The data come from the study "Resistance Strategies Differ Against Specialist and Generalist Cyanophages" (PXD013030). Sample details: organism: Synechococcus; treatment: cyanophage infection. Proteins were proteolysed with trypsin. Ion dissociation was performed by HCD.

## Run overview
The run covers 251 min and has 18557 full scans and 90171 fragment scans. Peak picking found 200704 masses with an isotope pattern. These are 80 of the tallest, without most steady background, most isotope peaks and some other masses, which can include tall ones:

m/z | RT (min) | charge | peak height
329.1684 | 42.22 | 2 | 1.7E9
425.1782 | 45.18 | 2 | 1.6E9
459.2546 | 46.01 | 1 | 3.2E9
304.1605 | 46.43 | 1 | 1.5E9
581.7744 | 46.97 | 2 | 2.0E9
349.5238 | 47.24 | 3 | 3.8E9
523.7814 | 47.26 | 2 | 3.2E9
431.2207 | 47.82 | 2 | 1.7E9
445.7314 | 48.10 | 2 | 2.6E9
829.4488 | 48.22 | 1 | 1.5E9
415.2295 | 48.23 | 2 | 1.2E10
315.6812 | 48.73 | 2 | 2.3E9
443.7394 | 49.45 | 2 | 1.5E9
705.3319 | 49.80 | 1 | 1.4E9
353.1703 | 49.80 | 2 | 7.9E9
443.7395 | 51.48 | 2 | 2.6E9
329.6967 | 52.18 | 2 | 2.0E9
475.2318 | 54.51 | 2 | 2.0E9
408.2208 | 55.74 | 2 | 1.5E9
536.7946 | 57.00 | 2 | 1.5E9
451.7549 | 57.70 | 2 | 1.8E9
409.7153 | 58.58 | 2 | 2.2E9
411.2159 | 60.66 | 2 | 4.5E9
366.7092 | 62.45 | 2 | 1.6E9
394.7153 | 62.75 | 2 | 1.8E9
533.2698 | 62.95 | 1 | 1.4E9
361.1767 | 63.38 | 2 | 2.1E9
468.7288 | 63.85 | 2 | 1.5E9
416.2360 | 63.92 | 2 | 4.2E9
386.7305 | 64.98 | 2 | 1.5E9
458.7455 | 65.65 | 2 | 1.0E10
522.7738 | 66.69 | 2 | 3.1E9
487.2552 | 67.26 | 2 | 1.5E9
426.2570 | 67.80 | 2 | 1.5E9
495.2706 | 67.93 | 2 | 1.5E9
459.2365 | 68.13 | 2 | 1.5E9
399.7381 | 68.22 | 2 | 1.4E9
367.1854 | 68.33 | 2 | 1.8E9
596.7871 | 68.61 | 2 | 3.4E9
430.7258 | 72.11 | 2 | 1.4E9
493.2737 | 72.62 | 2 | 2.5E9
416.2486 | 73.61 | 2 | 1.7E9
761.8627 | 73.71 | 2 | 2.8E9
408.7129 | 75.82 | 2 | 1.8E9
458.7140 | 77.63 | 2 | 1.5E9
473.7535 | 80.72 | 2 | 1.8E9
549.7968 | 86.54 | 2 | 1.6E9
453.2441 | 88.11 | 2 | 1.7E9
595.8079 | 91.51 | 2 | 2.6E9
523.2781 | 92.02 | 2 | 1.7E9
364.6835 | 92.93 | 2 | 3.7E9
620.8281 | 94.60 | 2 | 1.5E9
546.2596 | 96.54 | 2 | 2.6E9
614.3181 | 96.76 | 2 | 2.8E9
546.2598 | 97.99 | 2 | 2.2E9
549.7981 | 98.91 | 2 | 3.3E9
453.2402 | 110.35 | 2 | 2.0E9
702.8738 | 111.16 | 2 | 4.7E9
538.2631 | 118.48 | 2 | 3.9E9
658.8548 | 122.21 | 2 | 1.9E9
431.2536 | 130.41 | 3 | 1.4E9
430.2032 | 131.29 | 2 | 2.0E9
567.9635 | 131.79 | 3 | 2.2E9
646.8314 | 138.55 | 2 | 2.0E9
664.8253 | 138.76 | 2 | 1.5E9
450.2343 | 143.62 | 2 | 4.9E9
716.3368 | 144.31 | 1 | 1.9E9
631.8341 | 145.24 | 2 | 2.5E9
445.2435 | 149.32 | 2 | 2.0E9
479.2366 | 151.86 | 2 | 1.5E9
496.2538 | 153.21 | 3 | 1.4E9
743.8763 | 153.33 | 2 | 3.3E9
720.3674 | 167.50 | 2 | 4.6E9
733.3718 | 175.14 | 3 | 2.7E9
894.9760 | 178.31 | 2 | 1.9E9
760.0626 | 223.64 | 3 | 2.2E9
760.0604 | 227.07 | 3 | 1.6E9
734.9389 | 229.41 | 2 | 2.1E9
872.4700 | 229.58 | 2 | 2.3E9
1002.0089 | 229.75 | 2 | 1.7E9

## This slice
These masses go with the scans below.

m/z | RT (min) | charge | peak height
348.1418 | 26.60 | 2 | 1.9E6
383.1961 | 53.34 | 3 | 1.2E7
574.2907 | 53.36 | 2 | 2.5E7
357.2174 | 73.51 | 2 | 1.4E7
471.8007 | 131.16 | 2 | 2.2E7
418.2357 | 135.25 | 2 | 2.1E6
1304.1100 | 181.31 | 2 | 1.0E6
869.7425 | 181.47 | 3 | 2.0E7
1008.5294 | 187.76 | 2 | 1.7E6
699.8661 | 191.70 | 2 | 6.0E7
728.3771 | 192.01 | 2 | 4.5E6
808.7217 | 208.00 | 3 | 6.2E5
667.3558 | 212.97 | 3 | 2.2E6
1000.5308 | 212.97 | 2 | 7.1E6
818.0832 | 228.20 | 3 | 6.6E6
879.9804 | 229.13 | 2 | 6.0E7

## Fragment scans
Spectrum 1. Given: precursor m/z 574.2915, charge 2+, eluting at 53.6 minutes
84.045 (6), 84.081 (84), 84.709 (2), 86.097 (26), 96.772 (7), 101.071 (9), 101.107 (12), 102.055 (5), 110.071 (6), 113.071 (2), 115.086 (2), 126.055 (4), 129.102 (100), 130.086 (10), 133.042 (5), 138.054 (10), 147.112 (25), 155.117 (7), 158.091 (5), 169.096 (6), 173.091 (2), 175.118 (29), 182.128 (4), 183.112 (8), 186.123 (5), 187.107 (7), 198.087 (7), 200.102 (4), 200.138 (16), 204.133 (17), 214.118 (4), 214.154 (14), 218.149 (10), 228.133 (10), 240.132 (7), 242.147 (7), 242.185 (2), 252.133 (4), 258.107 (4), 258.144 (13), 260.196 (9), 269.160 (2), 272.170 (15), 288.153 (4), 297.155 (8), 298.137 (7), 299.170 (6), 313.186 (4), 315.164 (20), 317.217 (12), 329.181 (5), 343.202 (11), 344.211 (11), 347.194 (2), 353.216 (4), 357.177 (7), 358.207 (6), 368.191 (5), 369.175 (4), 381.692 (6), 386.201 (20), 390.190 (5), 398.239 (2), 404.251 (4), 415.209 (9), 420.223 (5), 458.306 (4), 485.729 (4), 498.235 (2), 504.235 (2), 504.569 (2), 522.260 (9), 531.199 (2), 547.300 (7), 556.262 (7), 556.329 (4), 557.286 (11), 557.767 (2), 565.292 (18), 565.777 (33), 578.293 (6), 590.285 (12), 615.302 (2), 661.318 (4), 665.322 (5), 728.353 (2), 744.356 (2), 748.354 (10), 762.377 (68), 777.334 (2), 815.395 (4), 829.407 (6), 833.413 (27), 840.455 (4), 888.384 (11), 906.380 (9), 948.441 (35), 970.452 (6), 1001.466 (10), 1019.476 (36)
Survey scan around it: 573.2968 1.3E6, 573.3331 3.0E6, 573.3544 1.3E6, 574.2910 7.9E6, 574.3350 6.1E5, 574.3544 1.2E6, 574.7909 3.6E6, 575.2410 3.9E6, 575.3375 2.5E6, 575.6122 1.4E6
Fragment assignments: [(147.112, "y1 +K"), (260.196, "y2 +I"), (420.223, "y3 +C[Carbamidomethyl]"), (578.293, "y5 +GT"), (665.322, "y6 +S"), (762.377, "y7 +P"), (381.692, "y7^2"), (833.413, "y8 +A"), (948.441, "y9 +D"), (1019.476, "y10 +A"), (200.138, "b2 +KA"), (315.164, "b3 +D"), (386.201, "b4 +A"), (728.353, "b8"), (888.384, "b9 +C[Carbamidomethyl]"), (1001.466, "b10 +I"), (129.102, "y1-H2O"), (130.086, "y1-NH3"), (242.185, "y2-H2O"), (815.395, "y8-H2O"), (182.128, "b2-H2O"), (183.112, "b2-NH3"), (297.155, "b3-H2O"), (298.137, "b3-NH3"), (368.191, "b4-H2O"), (369.175, "b4-NH3"), (101.107, "a1"), (358.207, "a4"), (565.777, "p-NH3^2"), (169.096, "int AP"), (258.107, "int ADA"), (84.081, "K-NH3 immonium"), (86.097, "L/I immonium"), (133.042, "C(cam) immonium")]
Best match: KADAPSGTC[Carbamidomethyl]IK
Conf.: high, 85%
Could also be: KADAPSGTC[Carbamidomethyl]LK (very low, 10%)
The I/L forms fit the peaks equally well.

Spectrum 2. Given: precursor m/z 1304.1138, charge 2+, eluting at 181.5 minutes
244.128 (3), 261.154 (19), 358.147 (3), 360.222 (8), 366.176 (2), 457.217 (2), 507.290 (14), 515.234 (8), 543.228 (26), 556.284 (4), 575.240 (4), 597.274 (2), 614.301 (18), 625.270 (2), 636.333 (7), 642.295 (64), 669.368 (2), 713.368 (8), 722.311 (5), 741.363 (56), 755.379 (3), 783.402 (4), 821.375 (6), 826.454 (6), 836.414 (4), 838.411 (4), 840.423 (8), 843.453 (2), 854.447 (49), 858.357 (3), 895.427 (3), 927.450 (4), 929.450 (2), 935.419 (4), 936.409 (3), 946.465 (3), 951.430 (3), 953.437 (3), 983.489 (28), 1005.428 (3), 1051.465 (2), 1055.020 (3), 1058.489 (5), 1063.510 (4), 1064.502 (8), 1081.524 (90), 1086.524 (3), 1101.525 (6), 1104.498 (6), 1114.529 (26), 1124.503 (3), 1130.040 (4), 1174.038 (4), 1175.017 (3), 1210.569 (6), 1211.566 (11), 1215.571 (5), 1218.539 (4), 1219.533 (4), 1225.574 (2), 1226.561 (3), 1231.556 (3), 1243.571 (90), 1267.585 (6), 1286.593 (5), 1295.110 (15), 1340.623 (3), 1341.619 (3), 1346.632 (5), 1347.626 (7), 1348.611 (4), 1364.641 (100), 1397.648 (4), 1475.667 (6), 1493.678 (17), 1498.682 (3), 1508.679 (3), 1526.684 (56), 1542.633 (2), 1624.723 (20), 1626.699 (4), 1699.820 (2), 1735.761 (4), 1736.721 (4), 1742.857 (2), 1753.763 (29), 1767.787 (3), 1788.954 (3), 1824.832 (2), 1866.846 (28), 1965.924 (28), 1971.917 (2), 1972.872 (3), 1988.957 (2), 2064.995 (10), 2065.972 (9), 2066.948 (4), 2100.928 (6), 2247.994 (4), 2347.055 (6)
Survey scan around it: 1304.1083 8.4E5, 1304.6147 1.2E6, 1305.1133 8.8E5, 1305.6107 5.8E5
Fragment assignments: [(261.154, "y2 +NK"), (360.222, "y3 +V"), (507.290, "y4 +F"), (636.333, "y5 +E"), (783.402, "y6 +F"), (840.423, "y7 +G"), (927.450, "y8 +S"), (1081.524, "y10 +PG"), (1210.569, "y11 +E"), (1267.585, "y12 +G"), (1364.641, "y13 +P"), (1493.678, "y14 +E"), (1624.723, "y15 +M"), (1753.763, "y16 +E"), (1866.846, "y17 +I"), (1965.924, "y18 +V"), (2064.995, "y19 +V"), (1101.525, "y20^2 +H"), (1130.040, "y21^2 +G"), (1211.566, "y22^2 +Y"), (543.228, "b5"), (642.295, "b6 +V"), (741.363, "b7 +V"), (854.447, "b8 +I"), (983.489, "b9 +E"), (1114.529, "b10 +M"), (1243.571, "b11 +E"), (1340.623, "b12 +P"), (1397.648, "b13 +G"), (1526.684, "b14 +E"), (1767.787, "b17 +PGS"), (2100.928, "b20 +GFE"), (2247.994, "b21 +F"), (1124.503, "b21^2"), (2347.055, "b22 +V"), (1174.038, "b22^2"), (244.128, "y2-NH3"), (1063.510, "y10-H2O"), (1064.502, "y10-NH3"), (1346.632, "y13-H2O"), (1347.626, "y13-NH3"), (1475.667, "y14-H2O"), (1735.761, "y16-H2O"), (625.270, "b6-NH3"), (1508.679, "b14-H2O"), (515.234, "a5"), (614.301, "a6"), (713.368, "a7"), (826.454, "a8"), (1215.571, "a11"), (1498.682, "a14"), (1295.110, "p-H2O^2"), (358.147, "int YGH"), (457.217, "int YGHV"), (575.240, "int PGSGFE"), (1341.619, "b12 13C")]
Best match: GQYGHVVIEMEPGEPGSGFEFVNK
Conf.: very high, 99%
Could also be: n/a

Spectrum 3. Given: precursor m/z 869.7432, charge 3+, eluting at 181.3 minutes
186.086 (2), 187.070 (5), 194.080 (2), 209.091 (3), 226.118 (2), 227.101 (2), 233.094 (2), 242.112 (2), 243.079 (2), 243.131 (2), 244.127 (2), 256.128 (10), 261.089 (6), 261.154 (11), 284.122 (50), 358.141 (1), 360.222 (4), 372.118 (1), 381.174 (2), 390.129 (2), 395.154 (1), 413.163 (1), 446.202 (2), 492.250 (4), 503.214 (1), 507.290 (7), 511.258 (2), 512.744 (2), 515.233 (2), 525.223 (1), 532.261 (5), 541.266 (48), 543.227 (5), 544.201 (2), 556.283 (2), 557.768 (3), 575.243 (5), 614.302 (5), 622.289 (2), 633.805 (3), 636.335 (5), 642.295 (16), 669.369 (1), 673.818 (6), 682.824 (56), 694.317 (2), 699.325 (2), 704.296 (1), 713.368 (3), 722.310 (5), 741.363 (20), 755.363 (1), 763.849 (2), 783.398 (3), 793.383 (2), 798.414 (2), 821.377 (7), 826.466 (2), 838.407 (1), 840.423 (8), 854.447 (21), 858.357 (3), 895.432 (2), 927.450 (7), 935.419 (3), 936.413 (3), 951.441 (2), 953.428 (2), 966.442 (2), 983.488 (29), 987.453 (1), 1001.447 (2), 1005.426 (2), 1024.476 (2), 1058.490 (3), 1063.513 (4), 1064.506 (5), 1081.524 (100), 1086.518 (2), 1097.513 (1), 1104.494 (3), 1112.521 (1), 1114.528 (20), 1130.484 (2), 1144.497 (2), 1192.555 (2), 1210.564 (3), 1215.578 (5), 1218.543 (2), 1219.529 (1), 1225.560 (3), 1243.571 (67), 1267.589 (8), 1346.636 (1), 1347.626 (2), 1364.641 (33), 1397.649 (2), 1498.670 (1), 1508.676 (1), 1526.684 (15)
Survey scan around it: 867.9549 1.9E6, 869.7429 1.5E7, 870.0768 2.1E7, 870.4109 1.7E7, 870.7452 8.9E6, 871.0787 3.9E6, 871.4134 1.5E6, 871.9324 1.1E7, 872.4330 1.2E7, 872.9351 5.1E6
Same neutral mass as scan 2, at another charge and at about the same time. Shared peaks include that scan's y5, y6, y7, y8, y10, y11, y12 and y13.
Fragment assignments: [(261.154, "y2 +NK"), (360.222, "y3 +V"), (507.290, "y4 +F"), (636.335, "y5 +E"), (783.398, "y6 +F"), (840.423, "y7 +G"), (927.450, "y8 +S"), (1081.524, "y10 +PG"), (541.266, "y10^2"), (1210.564, "y11 +E"), (1267.589, "y12 +G"), (1364.641, "y13 +P"), (682.824, "y13^2"), (186.086, "b2 +GQ"), (543.227, "b5 +YGH"), (642.295, "b6 +V"), (741.363, "b7 +V"), (854.447, "b8 +I"), (983.488, "b9 +E"), (492.250, "b9^2"), (1114.528, "b10 +M"), (557.768, "b10^2"), (1243.571, "b11 +E"), (622.289, "b11^2"), (1397.649, "b13 +PG"), (699.325, "b13^2"), (1526.684, "b14 +E"), (763.849, "b14^2"), (244.127, "y2-NH3"), (1063.513, "y10-H2O"), (1064.506, "y10-NH3"), (532.261, "y10-H2O^2"), (1192.555, "y11-H2O"), (1346.636, "y13-H2O"), (673.818, "y13-H2O^2"), (1024.476, "y19-NH3^2"), (525.223, "b5-H2O"), (1225.560, "b11-H2O"), (1508.676, "b14-H2O"), (515.233, "a5"), (614.302, "a6"), (713.368, "a7"), (1215.578, "a11"), (187.070, "int GE"), (209.091, "int EP-H2O"), (227.101, "int EP"), (233.094, "int EM-CO"), (242.112, "int PGS"), (243.079, "int EM-H2O"), (243.131, "int IE"), (261.089, "int EM"), (284.122, "int EPG"), (358.141, "int MEP"), (372.118, "int EME-H2O"), (381.174, "int PGEP"), (390.129, "int EME"), (413.163, "int EPGE"), (446.202, "int PGSGF"), (503.214, "int IEME"), (575.243, "int PGSGFE")]
Best match: GQYGHVVIEMEPGEPGSGFEFVNK
Conf.: very high, 99%
Could also be: n/a

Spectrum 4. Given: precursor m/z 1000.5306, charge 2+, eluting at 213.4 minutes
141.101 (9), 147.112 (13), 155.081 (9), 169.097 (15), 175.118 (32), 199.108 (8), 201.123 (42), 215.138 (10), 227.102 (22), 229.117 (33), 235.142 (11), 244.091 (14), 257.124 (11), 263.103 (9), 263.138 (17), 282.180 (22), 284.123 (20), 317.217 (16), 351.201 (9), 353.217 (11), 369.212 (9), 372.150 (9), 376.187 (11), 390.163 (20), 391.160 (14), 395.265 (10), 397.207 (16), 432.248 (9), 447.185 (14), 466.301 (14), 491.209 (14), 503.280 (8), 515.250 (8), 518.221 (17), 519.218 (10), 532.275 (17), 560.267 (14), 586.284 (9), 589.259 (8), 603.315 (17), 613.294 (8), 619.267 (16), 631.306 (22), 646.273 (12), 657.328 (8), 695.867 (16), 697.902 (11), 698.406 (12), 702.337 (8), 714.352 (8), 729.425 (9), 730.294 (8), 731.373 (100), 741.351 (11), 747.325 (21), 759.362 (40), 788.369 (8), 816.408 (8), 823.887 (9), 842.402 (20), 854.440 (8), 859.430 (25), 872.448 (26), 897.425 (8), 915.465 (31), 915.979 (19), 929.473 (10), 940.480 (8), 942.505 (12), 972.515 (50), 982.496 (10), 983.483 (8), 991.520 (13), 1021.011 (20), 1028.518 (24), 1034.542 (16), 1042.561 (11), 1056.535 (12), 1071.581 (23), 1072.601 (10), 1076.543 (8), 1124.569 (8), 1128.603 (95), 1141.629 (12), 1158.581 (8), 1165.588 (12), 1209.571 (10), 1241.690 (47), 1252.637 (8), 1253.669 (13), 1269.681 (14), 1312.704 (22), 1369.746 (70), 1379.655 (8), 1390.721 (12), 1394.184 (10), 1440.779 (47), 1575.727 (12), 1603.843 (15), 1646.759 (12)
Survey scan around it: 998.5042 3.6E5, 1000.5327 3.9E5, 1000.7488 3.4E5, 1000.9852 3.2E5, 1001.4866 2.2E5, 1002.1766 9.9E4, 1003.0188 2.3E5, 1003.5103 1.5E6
Fragment assignments: [(147.112, "y1 +K"), (317.217, "y3 +GL"), (432.248, "y4 +D"), (503.280, "y5 +A"), (731.373, "y7 +PM"), (859.430, "y8 +Q"), (972.515, "y9 +L"), (1071.581, "y10 +V"), (1128.603, "y11 +G"), (1241.690, "y12 +L"), (1369.746, "y14 +GA"), (1440.779, "y15 +A"), (1603.843, "y16 +Y"), (915.465, "y18^2 +PE"), (397.207, "b4"), (560.267, "b5 +Y"), (631.306, "b6 +A"), (759.362, "b8 +GA"), (872.448, "b9 +L"), (929.473, "b10 +G"), (1141.629, "b12 +VL"), (1269.681, "b13 +Q"), (714.352, "y7-NH3"), (842.402, "y8-NH3"), (613.294, "b6-H2O"), (741.351, "b8-H2O"), (854.440, "b9-H2O"), (369.212, "a4"), (532.275, "a5"), (603.315, "a6"), (991.520, "p-H2O^2"), (155.081, "int GP"), (199.108, "int PE-CO"), (227.102, "int PE"), (244.091, "int ADG"), (284.123, "int GPE"), (390.163, "int PEY"), (447.185, "int GPEY"), (518.221, "int PEYAG"), (589.259, "int PEYAGA")]
Best match: IGPEYAGALGVLQPMADGLK
Conf.: very high, 99%
Could also be: n/a

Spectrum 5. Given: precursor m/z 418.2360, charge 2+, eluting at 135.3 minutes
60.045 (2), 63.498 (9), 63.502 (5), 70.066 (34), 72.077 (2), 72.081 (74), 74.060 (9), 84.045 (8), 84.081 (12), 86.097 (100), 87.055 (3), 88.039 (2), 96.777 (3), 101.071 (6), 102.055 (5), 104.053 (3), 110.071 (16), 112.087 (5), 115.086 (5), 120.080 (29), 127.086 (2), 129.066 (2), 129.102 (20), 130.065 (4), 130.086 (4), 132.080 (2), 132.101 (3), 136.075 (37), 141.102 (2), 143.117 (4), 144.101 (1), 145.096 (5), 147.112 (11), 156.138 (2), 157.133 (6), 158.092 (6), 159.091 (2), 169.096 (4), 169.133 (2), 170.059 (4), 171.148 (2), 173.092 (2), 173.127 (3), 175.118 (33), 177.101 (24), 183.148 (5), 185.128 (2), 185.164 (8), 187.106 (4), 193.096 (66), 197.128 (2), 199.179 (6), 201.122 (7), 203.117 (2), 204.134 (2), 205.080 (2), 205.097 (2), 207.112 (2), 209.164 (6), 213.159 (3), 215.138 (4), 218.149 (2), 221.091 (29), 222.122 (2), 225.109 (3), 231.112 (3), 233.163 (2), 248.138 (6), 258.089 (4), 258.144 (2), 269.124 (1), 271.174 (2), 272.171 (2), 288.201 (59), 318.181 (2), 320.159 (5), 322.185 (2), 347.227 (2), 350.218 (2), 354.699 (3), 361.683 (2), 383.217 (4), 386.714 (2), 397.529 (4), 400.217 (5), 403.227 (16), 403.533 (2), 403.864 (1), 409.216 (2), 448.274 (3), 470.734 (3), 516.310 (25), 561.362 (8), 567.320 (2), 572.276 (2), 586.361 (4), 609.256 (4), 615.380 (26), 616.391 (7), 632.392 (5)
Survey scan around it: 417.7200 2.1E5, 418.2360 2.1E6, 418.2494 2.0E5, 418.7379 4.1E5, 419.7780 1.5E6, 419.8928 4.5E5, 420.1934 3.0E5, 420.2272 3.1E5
Fragment assignments: [(175.118, "y1 +R"), (288.201, "y2 +L"), (403.227, "y3 +D"), (516.310, "y4 +L"), (615.380, "y5 +V"), (221.091, "b2 +GY"), (320.159, "b3 +V"), (158.092, "y1-NH3"), (271.174, "y2-NH3"), (193.096, "a2"), (185.164, "int VL-CO"), (213.159, "int VL"), (72.081, "V immonium"), (86.097, "L/I immonium"), (88.039, "D immonium"), (112.087, "R-NH3 immonium"), (136.075, "Y immonium")]
Best match: GYVLDLR
Conf.: low, 50%
Could also be: n/a

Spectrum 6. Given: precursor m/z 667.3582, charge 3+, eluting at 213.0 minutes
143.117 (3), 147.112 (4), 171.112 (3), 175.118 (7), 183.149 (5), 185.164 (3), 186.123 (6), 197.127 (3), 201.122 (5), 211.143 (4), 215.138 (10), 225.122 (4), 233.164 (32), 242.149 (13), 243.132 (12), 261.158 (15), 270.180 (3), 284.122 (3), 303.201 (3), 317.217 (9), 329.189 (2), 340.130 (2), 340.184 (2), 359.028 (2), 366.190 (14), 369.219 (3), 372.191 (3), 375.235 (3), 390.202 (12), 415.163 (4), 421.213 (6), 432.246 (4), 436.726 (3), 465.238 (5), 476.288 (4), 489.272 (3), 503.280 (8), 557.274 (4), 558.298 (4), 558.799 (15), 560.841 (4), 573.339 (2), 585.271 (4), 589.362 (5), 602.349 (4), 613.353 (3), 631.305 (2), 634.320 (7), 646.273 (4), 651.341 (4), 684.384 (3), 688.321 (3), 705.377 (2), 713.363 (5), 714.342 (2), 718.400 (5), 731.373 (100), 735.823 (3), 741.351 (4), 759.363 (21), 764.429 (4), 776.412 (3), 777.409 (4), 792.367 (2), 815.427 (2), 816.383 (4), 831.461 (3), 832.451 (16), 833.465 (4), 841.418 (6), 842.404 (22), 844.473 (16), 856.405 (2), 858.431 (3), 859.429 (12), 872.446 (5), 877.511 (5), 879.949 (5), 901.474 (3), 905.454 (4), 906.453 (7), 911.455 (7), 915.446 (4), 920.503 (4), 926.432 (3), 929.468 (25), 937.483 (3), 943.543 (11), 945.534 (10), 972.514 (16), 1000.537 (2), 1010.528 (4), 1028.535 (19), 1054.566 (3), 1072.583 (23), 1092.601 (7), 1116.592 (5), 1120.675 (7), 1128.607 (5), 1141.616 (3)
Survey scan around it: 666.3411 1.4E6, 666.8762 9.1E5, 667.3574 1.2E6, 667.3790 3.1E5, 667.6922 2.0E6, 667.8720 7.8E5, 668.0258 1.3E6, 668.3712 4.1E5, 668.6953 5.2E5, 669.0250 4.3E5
Same neutral mass as scan 4, at another charge and at about the same time. Recurring here: that scan's y1, y3, y4, y5, y7, y8, y9 and y11.
Fragment assignments: [(147.112, "y1 +K"), (317.217, "y3 +GL"), (432.246, "y4 +D"), (503.280, "y5 +A"), (634.320, "y6 +M"), (731.373, "y7 +P"), (366.190, "y7^2"), (859.429, "y8 +Q"), (972.514, "y9 +L"), (1128.607, "y11 +GV"), (171.112, "b2 +IG"), (631.305, "b6"), (688.321, "b7 +G"), (759.363, "b8 +A"), (872.446, "b9 +L"), (929.468, "b10 +G"), (1028.535, "b11 +V"), (1141.616, "b12 +L"), (713.363, "y7-H2O"), (714.342, "y7-NH3"), (841.418, "y8-H2O"), (842.404, "y8-NH3"), (421.213, "y8-H2O^2"), (858.431, "y17-NH3^2"), (741.351, "b8-H2O"), (911.455, "b10-H2O"), (1010.528, "b11-H2O"), (143.117, "a2"), (901.474, "a10"), (1000.537, "a11"), (242.149, "int LQ"), (270.180, "int LGV"), (284.122, "int GPE"), (415.163, "int PMAD"), (585.271, "int PMADGL")]
Best match: IGPEYAGALGVLQPMADGLK
Conf.: high, 90%
Could also be: n/a

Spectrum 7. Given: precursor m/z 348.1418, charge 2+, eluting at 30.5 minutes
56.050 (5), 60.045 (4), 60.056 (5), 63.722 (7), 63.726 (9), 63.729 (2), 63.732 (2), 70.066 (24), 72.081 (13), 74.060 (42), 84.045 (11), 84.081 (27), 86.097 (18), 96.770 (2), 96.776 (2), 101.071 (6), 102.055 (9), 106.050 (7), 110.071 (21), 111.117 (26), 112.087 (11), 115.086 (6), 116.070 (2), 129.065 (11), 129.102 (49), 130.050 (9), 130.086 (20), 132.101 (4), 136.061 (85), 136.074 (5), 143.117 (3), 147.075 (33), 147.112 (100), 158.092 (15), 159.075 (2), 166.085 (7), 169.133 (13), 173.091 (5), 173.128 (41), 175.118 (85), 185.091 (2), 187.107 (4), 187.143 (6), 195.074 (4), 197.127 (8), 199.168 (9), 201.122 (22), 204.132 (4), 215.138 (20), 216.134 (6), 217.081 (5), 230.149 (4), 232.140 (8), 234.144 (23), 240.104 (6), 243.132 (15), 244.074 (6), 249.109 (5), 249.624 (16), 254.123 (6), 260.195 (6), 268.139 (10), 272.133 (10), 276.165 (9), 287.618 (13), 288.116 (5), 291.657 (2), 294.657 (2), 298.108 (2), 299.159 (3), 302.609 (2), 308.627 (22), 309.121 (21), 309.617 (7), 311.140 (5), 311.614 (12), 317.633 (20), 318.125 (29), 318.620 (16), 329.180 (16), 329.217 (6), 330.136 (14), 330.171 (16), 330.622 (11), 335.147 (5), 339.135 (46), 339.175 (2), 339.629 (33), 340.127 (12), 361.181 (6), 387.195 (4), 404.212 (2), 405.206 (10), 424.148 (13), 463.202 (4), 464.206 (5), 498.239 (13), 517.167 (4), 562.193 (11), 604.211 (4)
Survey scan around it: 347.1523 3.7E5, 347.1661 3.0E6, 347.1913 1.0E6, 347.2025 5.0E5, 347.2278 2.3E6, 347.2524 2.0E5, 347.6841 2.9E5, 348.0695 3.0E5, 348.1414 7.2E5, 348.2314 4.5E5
Fragment assignments: no assignments
Best match: not identified

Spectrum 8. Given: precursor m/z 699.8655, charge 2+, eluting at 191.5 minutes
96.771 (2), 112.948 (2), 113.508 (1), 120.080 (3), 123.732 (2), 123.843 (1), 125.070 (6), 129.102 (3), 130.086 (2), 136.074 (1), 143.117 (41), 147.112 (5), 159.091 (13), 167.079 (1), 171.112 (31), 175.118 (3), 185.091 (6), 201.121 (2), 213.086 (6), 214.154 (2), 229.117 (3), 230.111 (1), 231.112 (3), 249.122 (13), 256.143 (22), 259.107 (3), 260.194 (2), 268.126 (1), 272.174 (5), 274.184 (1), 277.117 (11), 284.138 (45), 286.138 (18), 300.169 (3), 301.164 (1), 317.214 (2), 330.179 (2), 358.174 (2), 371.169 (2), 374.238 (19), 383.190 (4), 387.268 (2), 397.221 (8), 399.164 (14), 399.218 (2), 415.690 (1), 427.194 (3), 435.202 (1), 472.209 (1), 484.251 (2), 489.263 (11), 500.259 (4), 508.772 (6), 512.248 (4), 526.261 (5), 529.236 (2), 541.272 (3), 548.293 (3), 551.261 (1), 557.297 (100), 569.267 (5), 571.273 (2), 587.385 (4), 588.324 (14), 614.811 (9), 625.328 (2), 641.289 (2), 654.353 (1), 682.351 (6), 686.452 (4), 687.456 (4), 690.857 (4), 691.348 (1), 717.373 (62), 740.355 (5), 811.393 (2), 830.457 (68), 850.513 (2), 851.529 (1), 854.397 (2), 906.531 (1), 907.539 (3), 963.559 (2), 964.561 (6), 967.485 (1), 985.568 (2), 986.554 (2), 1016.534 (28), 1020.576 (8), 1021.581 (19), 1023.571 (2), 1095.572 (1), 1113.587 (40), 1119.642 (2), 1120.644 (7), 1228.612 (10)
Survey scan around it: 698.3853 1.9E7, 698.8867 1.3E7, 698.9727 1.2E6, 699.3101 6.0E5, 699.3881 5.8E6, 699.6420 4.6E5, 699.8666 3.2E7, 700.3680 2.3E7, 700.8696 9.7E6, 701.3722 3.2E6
Fragment assignments: [(147.112, "y1 +K"), (260.194, "y2 +I"), (317.214, "y3 +G"), (374.238, "y4 +G"), (489.263, "y5 +D"), (717.373, "y7 +EV"), (830.457, "y8 +I"), (1016.534, "y9 +W"), (508.772, "y9^2"), (1113.587, "y10 +P"), (557.297, "y10^2"), (1228.612, "y11 +D"), (614.811, "y11^2"), (171.112, "b2 +GL"), (286.138, "b3 +D"), (383.190, "b4 +P"), (569.267, "b5 +W"), (682.351, "b6 +I"), (811.393, "b7 +E"), (129.102, "y1-H2O"), (130.086, "y1-NH3"), (500.259, "y9-NH3^2"), (1095.572, "y10-H2O"), (548.293, "y10-H2O^2"), (268.126, "b3-H2O"), (551.261, "b5-H2O"), (143.117, "a2"), (541.272, "a5"), (654.353, "a6"), (690.857, "p-H2O^2"), (691.348, "p-NH3^2"), (185.091, "int DP-CO"), (201.121, "int LD-CO"), (213.086, "int DP"), (229.117, "int LD"), (256.143, "int PW-CO"), (272.174, "int WI-CO"), (284.138, "int PW"), (300.169, "int WI"), (397.221, "int PWI"), (399.164, "int DPW"), (512.248, "int LDPW"), (526.261, "int PWIE"), (625.328, "int PWIEV"), (740.355, "int PWIEVD"), (159.091, "W immonium")]
Best match: GLDPWIEVDGGIK
Conf.: high, 85%
Could also be: GLDPWIEVDGGLK (very low, 10%)
The I/L forms fit the peaks equally well.
Probably mixed in: EFVGGGYVTVLVR (2+, m/z 698.38): y1 175.118, y2 274.184, b2 277.117, y3 387.268, y5 587.385, y6 686.452, y8 906.531, y9 963.559, y10 1020.576, y11 1119.642

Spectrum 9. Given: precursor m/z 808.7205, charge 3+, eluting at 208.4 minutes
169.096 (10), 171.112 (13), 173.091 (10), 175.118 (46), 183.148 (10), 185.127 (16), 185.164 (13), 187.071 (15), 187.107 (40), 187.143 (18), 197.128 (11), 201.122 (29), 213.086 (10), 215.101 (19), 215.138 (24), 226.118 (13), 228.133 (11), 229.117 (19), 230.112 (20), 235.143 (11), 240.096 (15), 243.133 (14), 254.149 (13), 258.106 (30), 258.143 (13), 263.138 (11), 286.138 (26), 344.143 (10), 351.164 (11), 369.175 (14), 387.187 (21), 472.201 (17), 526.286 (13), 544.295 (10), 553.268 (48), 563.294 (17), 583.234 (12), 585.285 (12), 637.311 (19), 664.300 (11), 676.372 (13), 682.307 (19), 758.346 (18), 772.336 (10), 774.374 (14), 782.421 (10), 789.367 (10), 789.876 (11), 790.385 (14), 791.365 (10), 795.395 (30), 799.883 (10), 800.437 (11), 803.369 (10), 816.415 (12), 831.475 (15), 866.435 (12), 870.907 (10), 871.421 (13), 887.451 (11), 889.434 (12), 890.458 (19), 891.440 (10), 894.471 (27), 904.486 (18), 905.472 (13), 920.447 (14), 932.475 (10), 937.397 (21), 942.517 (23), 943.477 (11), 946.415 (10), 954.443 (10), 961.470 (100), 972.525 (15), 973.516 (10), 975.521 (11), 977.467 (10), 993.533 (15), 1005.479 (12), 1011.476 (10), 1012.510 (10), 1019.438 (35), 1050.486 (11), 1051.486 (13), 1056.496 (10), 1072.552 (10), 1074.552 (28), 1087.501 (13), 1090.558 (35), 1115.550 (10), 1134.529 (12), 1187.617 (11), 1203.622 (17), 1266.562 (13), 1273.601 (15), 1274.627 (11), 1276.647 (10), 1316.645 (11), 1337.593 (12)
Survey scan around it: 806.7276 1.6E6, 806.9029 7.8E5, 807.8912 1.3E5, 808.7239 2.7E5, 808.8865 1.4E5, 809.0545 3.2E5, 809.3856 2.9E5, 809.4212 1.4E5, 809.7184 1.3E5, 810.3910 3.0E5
Fragment assignments: no assignments
Best match: no peptide assigned

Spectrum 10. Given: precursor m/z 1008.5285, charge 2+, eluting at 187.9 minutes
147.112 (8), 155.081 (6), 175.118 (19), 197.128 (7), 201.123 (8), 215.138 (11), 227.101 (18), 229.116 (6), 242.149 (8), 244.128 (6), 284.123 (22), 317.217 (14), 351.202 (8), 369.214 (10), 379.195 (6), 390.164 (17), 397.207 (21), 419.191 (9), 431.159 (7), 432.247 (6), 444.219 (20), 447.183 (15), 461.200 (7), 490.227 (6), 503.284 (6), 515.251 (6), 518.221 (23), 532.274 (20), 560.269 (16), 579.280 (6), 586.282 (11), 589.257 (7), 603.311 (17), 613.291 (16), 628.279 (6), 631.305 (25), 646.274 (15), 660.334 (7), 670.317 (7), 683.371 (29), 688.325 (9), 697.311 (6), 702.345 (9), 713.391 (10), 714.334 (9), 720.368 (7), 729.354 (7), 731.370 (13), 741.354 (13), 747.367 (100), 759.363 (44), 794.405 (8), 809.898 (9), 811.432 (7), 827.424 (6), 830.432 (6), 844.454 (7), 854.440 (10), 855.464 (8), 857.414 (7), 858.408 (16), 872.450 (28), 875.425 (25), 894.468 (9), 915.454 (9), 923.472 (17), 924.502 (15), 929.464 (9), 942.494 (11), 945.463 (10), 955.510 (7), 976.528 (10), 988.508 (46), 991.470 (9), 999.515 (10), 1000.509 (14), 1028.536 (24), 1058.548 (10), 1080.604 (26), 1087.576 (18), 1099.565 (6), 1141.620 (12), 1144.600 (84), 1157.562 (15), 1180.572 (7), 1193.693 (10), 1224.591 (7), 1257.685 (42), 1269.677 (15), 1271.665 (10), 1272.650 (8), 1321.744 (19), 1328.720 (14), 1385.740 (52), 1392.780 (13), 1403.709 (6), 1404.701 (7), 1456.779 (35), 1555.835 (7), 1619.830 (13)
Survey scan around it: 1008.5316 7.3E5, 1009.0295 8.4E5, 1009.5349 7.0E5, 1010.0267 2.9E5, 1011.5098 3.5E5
Relative to scan 6, this peptide measures about 15.99 Da heavier. Recurring here: scan 6's b9, b10, b11, b12, y1, y3, y4 and y5. Shifted by that mass: scan 6's y7 to 747.367, y8 to 875.425, y9 to 988.508, y11 to 1144.600.
Fragment assignments: [(147.112, "y1 +K"), (317.217, "y3 +GL"), (432.247, "y4 +D"), (503.284, "y5 +A"), (747.367, "y7 +PM[Oxidation]"), (875.425, "y8 +Q"), (988.508, "y9 +L"), (1087.576, "y10 +V"), (1144.600, "y11 +G"), (1257.685, "y12 +L"), (1328.720, "y13 +A"), (1385.740, "y14 +G"), (1456.779, "y15 +A"), (1619.830, "y16 +Y"), (923.472, "y18^2 +PE"), (397.207, "b4"), (560.269, "b5 +Y"), (631.305, "b6 +A"), (688.325, "b7 +G"), (759.363, "b8 +A"), (872.450, "b9 +L"), (929.464, "b10 +G"), (1028.536, "b11 +V"), (1141.620, "b12 +L"), (1269.677, "b13 +Q"), (683.371, "y7-CH4SO"), (729.354, "y7-H2O"), (811.432, "y8-CH4SO"), (857.414, "y8-H2O"), (1080.604, "y11-CH4SO"), (1321.744, "y14-CH4SO"), (1392.780, "y15-CH4SO"), (1555.835, "y16-CH4SO"), (379.195, "b4-H2O"), (613.291, "b6-H2O"), (670.317, "b7-H2O"), (741.354, "b8-H2O"), (854.440, "b9-H2O"), (369.214, "a4"), (532.274, "a5"), (603.311, "a6"), (660.334, "a7"), (731.370, "a8"), (844.454, "a9"), (976.528, "p-CH4SO^2"), (999.515, "p-H2O^2"), (155.081, "int GP"), (227.101, "int PE"), (242.149, "int LQ"), (284.123, "int GPE"), (390.164, "int PEY"), (431.159, "int PM[Oxidation]AD"), (447.183, "int GPEY"), (461.200, "int PEYA"), (518.221, "int PEYAG"), (589.257, "int PEYAGA")]
Best match: IGPEYAGALGVLQPM[Oxidation]ADGLK
Conf.: very high, 99%
Could also be: n/a

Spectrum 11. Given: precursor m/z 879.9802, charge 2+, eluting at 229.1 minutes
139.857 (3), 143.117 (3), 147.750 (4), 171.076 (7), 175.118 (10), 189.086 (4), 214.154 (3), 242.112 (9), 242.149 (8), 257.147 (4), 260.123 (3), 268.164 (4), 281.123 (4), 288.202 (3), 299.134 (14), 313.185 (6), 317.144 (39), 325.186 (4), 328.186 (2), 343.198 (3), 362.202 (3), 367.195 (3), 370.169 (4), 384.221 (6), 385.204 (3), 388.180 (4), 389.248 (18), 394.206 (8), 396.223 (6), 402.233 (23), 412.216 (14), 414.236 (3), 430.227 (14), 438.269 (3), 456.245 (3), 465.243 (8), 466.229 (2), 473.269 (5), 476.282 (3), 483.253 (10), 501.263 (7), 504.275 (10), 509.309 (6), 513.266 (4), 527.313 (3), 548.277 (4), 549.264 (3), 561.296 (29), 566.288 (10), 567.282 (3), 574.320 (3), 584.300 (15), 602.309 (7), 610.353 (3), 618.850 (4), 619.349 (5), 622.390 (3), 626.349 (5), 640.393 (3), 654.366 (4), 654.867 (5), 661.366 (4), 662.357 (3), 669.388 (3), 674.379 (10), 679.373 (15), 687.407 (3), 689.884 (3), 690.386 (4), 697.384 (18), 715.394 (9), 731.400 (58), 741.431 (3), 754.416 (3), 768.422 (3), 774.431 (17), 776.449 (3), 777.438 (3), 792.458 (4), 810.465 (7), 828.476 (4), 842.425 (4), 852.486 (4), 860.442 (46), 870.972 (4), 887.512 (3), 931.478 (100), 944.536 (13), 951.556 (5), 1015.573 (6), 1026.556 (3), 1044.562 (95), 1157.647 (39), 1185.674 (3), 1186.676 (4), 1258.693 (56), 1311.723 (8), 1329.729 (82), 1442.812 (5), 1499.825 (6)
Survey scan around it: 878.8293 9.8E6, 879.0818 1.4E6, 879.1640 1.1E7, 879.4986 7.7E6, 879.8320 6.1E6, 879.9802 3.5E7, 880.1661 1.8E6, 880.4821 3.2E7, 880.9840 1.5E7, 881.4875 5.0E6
Fragment assignments: [(175.118, "y1 +R"), (288.202, "y2 +I"), (389.248, "y3 +T"), (504.275, "y4 +D"), (561.296, "y5 +G"), (674.379, "y6 +L"), (731.400, "y7 +G"), (860.442, "y8 +E"), (931.478, "y9 +A"), (1044.562, "y10 +L"), (1157.647, "y11 +L"), (1258.693, "y12 +T"), (1329.729, "y13 +A"), (1442.812, "y14 +I"), (1499.825, "y15 +G"), (189.086, "b2 +ST"), (260.123, "b3 +A"), (317.144, "b4 +G"), (430.227, "b5 +I"), (501.263, "b6 +A"), (602.309, "b7 +T"), (715.394, "b8 +L"), (828.476, "b9 +L"), (842.425, "y8-H2O"), (1026.556, "y10-H2O"), (1311.723, "y13-H2O"), (171.076, "b2-H2O"), (242.112, "b3-H2O"), (299.134, "b4-H2O"), (412.216, "b5-H2O"), (483.253, "b6-H2O"), (584.300, "b7-H2O"), (697.384, "b8-H2O"), (810.465, "b9-H2O"), (402.233, "a5"), (473.269, "a6"), (574.320, "a7"), (870.972, "p-H2O^2"), (242.149, "int AGI"), (313.185, "int AGIA"), (343.198, "int TAGI")]
Best match: STAGIATLLAEGLGDTIR
Conf.: moderate, 75%
Could also be: STAGIATLLAEGLGDTLR (very low, 20%)
The I/L forms fit the peaks equally well.

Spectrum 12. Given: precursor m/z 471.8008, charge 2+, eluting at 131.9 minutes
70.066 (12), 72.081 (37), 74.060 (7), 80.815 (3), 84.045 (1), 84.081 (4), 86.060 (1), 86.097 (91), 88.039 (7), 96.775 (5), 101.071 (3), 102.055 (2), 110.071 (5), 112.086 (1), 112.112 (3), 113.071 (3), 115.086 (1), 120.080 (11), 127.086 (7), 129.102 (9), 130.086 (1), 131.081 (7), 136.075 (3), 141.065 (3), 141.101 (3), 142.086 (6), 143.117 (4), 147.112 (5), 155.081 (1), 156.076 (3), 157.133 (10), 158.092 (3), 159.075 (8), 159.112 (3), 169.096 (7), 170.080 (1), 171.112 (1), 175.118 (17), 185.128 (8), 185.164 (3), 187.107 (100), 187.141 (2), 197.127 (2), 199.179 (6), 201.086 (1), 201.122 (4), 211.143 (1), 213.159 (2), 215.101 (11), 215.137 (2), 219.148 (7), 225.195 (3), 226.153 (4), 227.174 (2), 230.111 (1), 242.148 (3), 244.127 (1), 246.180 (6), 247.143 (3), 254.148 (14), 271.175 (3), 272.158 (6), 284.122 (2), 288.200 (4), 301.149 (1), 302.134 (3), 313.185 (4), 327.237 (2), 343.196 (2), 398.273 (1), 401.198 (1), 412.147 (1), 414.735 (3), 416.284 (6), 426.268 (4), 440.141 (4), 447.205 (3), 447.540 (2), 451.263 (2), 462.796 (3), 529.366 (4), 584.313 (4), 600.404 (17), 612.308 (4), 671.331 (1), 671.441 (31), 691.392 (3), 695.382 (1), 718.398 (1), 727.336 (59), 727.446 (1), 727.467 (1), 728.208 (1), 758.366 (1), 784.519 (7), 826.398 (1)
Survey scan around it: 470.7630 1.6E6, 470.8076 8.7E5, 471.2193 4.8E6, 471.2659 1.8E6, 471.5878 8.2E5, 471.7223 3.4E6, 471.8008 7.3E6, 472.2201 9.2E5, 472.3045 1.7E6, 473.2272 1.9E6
Fragment assignments: [(175.118, "y1 +R"), (288.200, "y2 +I"), (600.404, "y4 +RR"), (671.441, "y5 +A"), (784.519, "y6 +L"), (159.075, "b1 +[Carbamidomethyl]-T"), (272.158, "b2 +L"), (343.196, "b3 +A"), (158.092, "y1-NH3"), (271.175, "y2-NH3"), (254.148, "b2-H2O"), (131.081, "a1"), (462.796, "p-H2O^2"), (74.060, "T immonium"), (86.097, "L/I immonium"), (112.086, "R-NH3 immonium")]
Best match: [Carbamidomethyl]-TLARRIR
Conf.: high, 90%
Could also be: n/a

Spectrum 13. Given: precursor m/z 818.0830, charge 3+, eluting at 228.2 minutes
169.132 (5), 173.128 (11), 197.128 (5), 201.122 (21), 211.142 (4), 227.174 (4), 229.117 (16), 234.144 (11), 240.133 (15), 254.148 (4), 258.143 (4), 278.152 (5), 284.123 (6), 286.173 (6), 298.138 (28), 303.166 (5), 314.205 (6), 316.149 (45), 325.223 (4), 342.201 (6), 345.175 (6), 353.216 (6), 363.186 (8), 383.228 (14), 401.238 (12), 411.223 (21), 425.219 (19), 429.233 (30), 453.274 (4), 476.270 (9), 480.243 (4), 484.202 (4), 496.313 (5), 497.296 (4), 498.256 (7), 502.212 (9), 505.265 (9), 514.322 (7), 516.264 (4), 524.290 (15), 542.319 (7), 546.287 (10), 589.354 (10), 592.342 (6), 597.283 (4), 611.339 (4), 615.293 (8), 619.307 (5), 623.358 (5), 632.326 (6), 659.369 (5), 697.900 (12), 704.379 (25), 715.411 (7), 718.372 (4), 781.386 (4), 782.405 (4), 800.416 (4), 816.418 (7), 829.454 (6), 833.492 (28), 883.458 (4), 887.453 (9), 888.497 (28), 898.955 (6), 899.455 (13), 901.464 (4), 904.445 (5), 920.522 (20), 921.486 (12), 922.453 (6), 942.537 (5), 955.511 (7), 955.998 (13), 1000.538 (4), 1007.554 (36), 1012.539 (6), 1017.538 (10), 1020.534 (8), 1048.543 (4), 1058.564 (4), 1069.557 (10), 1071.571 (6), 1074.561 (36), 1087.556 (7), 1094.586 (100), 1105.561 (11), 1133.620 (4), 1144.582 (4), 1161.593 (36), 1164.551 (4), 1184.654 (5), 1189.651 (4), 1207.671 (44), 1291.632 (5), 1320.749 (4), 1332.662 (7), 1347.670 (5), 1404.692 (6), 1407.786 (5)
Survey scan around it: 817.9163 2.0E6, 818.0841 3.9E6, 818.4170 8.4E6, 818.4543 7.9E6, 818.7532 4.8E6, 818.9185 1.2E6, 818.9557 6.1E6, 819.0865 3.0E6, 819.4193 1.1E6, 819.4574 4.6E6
Fragment assignments: no assignments
Best match: no confident match

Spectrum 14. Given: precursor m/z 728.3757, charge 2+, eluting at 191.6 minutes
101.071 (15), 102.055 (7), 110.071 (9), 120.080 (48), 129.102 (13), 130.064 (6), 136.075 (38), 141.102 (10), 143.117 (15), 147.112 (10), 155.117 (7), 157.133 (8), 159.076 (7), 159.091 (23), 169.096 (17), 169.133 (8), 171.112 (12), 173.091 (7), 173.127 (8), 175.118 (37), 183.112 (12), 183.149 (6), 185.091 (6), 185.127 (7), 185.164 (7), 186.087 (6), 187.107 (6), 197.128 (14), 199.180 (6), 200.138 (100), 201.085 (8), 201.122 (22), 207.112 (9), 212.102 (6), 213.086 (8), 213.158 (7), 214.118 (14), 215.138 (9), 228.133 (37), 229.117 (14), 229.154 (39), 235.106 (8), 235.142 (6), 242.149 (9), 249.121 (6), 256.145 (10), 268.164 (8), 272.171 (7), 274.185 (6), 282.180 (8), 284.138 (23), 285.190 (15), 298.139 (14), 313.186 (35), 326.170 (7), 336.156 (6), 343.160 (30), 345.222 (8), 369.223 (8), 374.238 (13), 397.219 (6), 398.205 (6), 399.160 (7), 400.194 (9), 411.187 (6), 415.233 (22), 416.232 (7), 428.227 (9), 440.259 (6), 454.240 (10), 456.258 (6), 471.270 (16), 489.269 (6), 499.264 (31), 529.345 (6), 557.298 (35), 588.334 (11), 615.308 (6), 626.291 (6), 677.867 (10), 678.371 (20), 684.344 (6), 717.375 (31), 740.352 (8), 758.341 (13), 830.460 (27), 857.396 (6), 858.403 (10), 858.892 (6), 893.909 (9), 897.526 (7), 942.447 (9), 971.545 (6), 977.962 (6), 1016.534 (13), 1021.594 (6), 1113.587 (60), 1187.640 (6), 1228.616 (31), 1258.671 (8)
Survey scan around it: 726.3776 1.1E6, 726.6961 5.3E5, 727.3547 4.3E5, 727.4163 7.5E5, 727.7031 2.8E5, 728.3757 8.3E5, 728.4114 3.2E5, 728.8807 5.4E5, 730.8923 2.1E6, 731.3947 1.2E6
Compared with scan 8, the neutral mass is about 57.02 Da heavier. The peaks in common include scan 8's y4, y5, y7, y8, y9, y10, y10^2 and y11. Moved by the same mass: that scan's b2 to 228.133, b3 to 343.160, b5 to 626.291.
Fragment assignments: [(147.112, "y1 +K"), (374.238, "y4 +GGI"), (489.269, "y5 +D"), (588.334, "y6 +V"), (717.375, "y7 +E"), (830.460, "y8 +I"), (1016.534, "y9 +W"), (1113.587, "y10 +P"), (557.298, "y10^2"), (1228.616, "y11 +D"), (228.133, "b2 +[Carbamidomethyl]-GL"), (343.160, "b3 +D"), (626.291, "b5 +PW"), (129.102, "y1-H2O"), (200.138, "a2"), (326.170, "int LDP"), (397.219, "int PWI"), (102.055, "E immonium"), (159.091, "W immonium")]
Best match: [Carbamidomethyl]-GLDPWIEVDGGIK
Conf.: moderate, 70%
Could also be: n/a

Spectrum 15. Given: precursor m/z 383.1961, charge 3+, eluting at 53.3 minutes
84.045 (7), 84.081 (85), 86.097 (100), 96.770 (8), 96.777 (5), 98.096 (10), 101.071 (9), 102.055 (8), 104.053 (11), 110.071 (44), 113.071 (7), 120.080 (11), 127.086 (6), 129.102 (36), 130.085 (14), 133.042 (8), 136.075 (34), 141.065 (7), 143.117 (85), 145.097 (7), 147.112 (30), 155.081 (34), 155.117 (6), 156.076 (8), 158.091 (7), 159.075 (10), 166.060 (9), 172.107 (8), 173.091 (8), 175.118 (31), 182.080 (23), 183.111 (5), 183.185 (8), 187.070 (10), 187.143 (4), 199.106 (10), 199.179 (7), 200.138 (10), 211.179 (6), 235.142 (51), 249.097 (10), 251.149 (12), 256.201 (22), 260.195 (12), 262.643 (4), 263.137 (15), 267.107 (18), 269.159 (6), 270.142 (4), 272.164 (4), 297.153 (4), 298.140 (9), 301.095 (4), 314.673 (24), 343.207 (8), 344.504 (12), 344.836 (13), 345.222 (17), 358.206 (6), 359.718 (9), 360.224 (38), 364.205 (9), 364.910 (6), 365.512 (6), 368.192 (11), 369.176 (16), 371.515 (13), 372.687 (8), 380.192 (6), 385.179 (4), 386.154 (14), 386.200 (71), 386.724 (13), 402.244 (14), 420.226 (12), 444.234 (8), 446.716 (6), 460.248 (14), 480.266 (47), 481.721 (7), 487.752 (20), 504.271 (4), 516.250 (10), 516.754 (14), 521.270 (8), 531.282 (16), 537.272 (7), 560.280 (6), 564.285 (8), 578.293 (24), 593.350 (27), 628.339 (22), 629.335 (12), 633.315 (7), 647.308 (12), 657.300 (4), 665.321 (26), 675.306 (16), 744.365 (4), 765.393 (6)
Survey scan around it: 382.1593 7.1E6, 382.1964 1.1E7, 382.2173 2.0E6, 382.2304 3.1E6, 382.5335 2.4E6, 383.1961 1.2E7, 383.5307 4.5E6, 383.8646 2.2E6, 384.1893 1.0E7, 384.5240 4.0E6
Same neutral mass as scan 1, at another charge and at about the same time. The peaks in common include that scan's b2, b4, y1, y2, y3, y5 and y6.
Fragment assignments: [(147.112, "y1 +K"), (260.195, "y2 +I"), (420.226, "y3 +C[Carbamidomethyl]"), (521.270, "y4 +T"), (578.293, "y5 +G"), (665.321, "y6 +S"), (200.138, "b2 +KA"), (386.200, "b4 +DA"), (129.102, "y1-H2O"), (130.085, "y1-NH3"), (560.280, "y5-H2O"), (647.308, "y6-H2O"), (744.365, "y7-H2O"), (372.687, "y7-H2O^2"), (183.111, "b2-NH3"), (297.153, "b3-H2O"), (298.140, "b3-NH3"), (368.192, "b4-H2O"), (369.176, "b4-NH3"), (358.206, "a4"), (84.081, "K-NH3 immonium"), (86.097, "L/I immonium"), (133.042, "C(cam) immonium")]
Best match: KADAPSGTC[Carbamidomethyl]IK
Conf.: high, 85%
Could also be: KADAPSGTC[Carbamidomethyl]LK (very low, 10%)
The I/L forms fit the peaks equally well.

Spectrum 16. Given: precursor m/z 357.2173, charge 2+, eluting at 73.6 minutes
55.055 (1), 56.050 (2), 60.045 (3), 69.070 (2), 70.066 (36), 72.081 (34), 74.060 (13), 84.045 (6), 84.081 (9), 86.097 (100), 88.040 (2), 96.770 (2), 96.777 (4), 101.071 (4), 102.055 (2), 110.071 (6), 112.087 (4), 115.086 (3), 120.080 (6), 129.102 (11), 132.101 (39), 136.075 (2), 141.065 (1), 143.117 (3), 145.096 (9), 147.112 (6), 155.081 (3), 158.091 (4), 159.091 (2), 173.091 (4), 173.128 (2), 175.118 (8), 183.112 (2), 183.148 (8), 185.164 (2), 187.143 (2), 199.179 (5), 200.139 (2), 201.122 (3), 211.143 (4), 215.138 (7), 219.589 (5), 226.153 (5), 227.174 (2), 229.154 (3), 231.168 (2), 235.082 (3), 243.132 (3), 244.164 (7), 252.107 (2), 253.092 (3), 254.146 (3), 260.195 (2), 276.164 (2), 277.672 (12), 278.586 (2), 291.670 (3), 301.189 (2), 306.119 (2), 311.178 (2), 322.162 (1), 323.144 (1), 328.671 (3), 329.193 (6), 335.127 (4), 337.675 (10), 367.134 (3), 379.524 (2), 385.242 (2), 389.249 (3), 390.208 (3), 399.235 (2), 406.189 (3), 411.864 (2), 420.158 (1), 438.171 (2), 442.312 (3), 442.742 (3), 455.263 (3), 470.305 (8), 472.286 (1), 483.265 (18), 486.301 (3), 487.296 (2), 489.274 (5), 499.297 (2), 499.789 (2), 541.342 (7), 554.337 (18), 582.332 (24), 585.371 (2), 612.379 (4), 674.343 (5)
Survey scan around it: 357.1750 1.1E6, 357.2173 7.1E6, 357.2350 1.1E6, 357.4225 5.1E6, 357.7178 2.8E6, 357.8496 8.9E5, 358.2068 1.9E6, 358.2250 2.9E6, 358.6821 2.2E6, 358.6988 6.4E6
Fragment assignments: [(132.101, "y1 +L"), (231.168, "y2 +V"), (385.242, "y4 +PG"), (541.342, "y5 +R"), (612.379, "y6 +A"), (173.091, "b2 +TA"), (329.193, "b3 +R"), (483.265, "b5 +PG"), (582.332, "b6 +V"), (291.670, "b6^2"), (155.081, "b2-H2O"), (311.178, "b3-H2O"), (74.060, "a1"), (145.096, "a2"), (554.337, "a6"), (254.146, "int PGV"), (70.066, "P immonium"), (72.081, "V immonium"), (86.097, "L/I immonium"), (112.087, "R-NH3 immonium")]
Best match: TARPGVL
Conf.: moderate, 65%
Could also be: TARPGVI (very low, 25%)
The I/L forms fit the peaks equally well.

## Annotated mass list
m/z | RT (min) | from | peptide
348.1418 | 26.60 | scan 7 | unknown
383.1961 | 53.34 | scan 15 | KADAPSGTC[Carbamidomethyl]IK
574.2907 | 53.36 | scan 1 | KADAPSGTC[Carbamidomethyl]IK
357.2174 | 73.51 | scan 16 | TARPGVL (I or L uncertain)
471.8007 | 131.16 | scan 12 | [Carbamidomethyl]-TLARRIR
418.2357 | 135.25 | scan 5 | GYVLDLR (uncertain)
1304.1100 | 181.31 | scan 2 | GQYGHVVIEMEPGEPGSGFEFVNK
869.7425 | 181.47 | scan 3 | GQYGHVVIEMEPGEPGSGFEFVNK
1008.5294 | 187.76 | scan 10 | IGPEYAGALGVLQPM[Oxidation]ADGLK
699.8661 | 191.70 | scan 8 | GLDPWIEVDGGIK
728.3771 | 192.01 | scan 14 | [Carbamidomethyl]-GLDPWIEVDGGIK (uncertain)
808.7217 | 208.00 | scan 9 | unknown
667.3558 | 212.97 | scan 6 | IGPEYAGALGVLQPMADGLK
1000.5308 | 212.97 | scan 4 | IGPEYAGALGVLQPMADGLK
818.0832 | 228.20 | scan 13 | unknown
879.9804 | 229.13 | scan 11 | STAGIATLLAEGLGDTIR (I or L uncertain)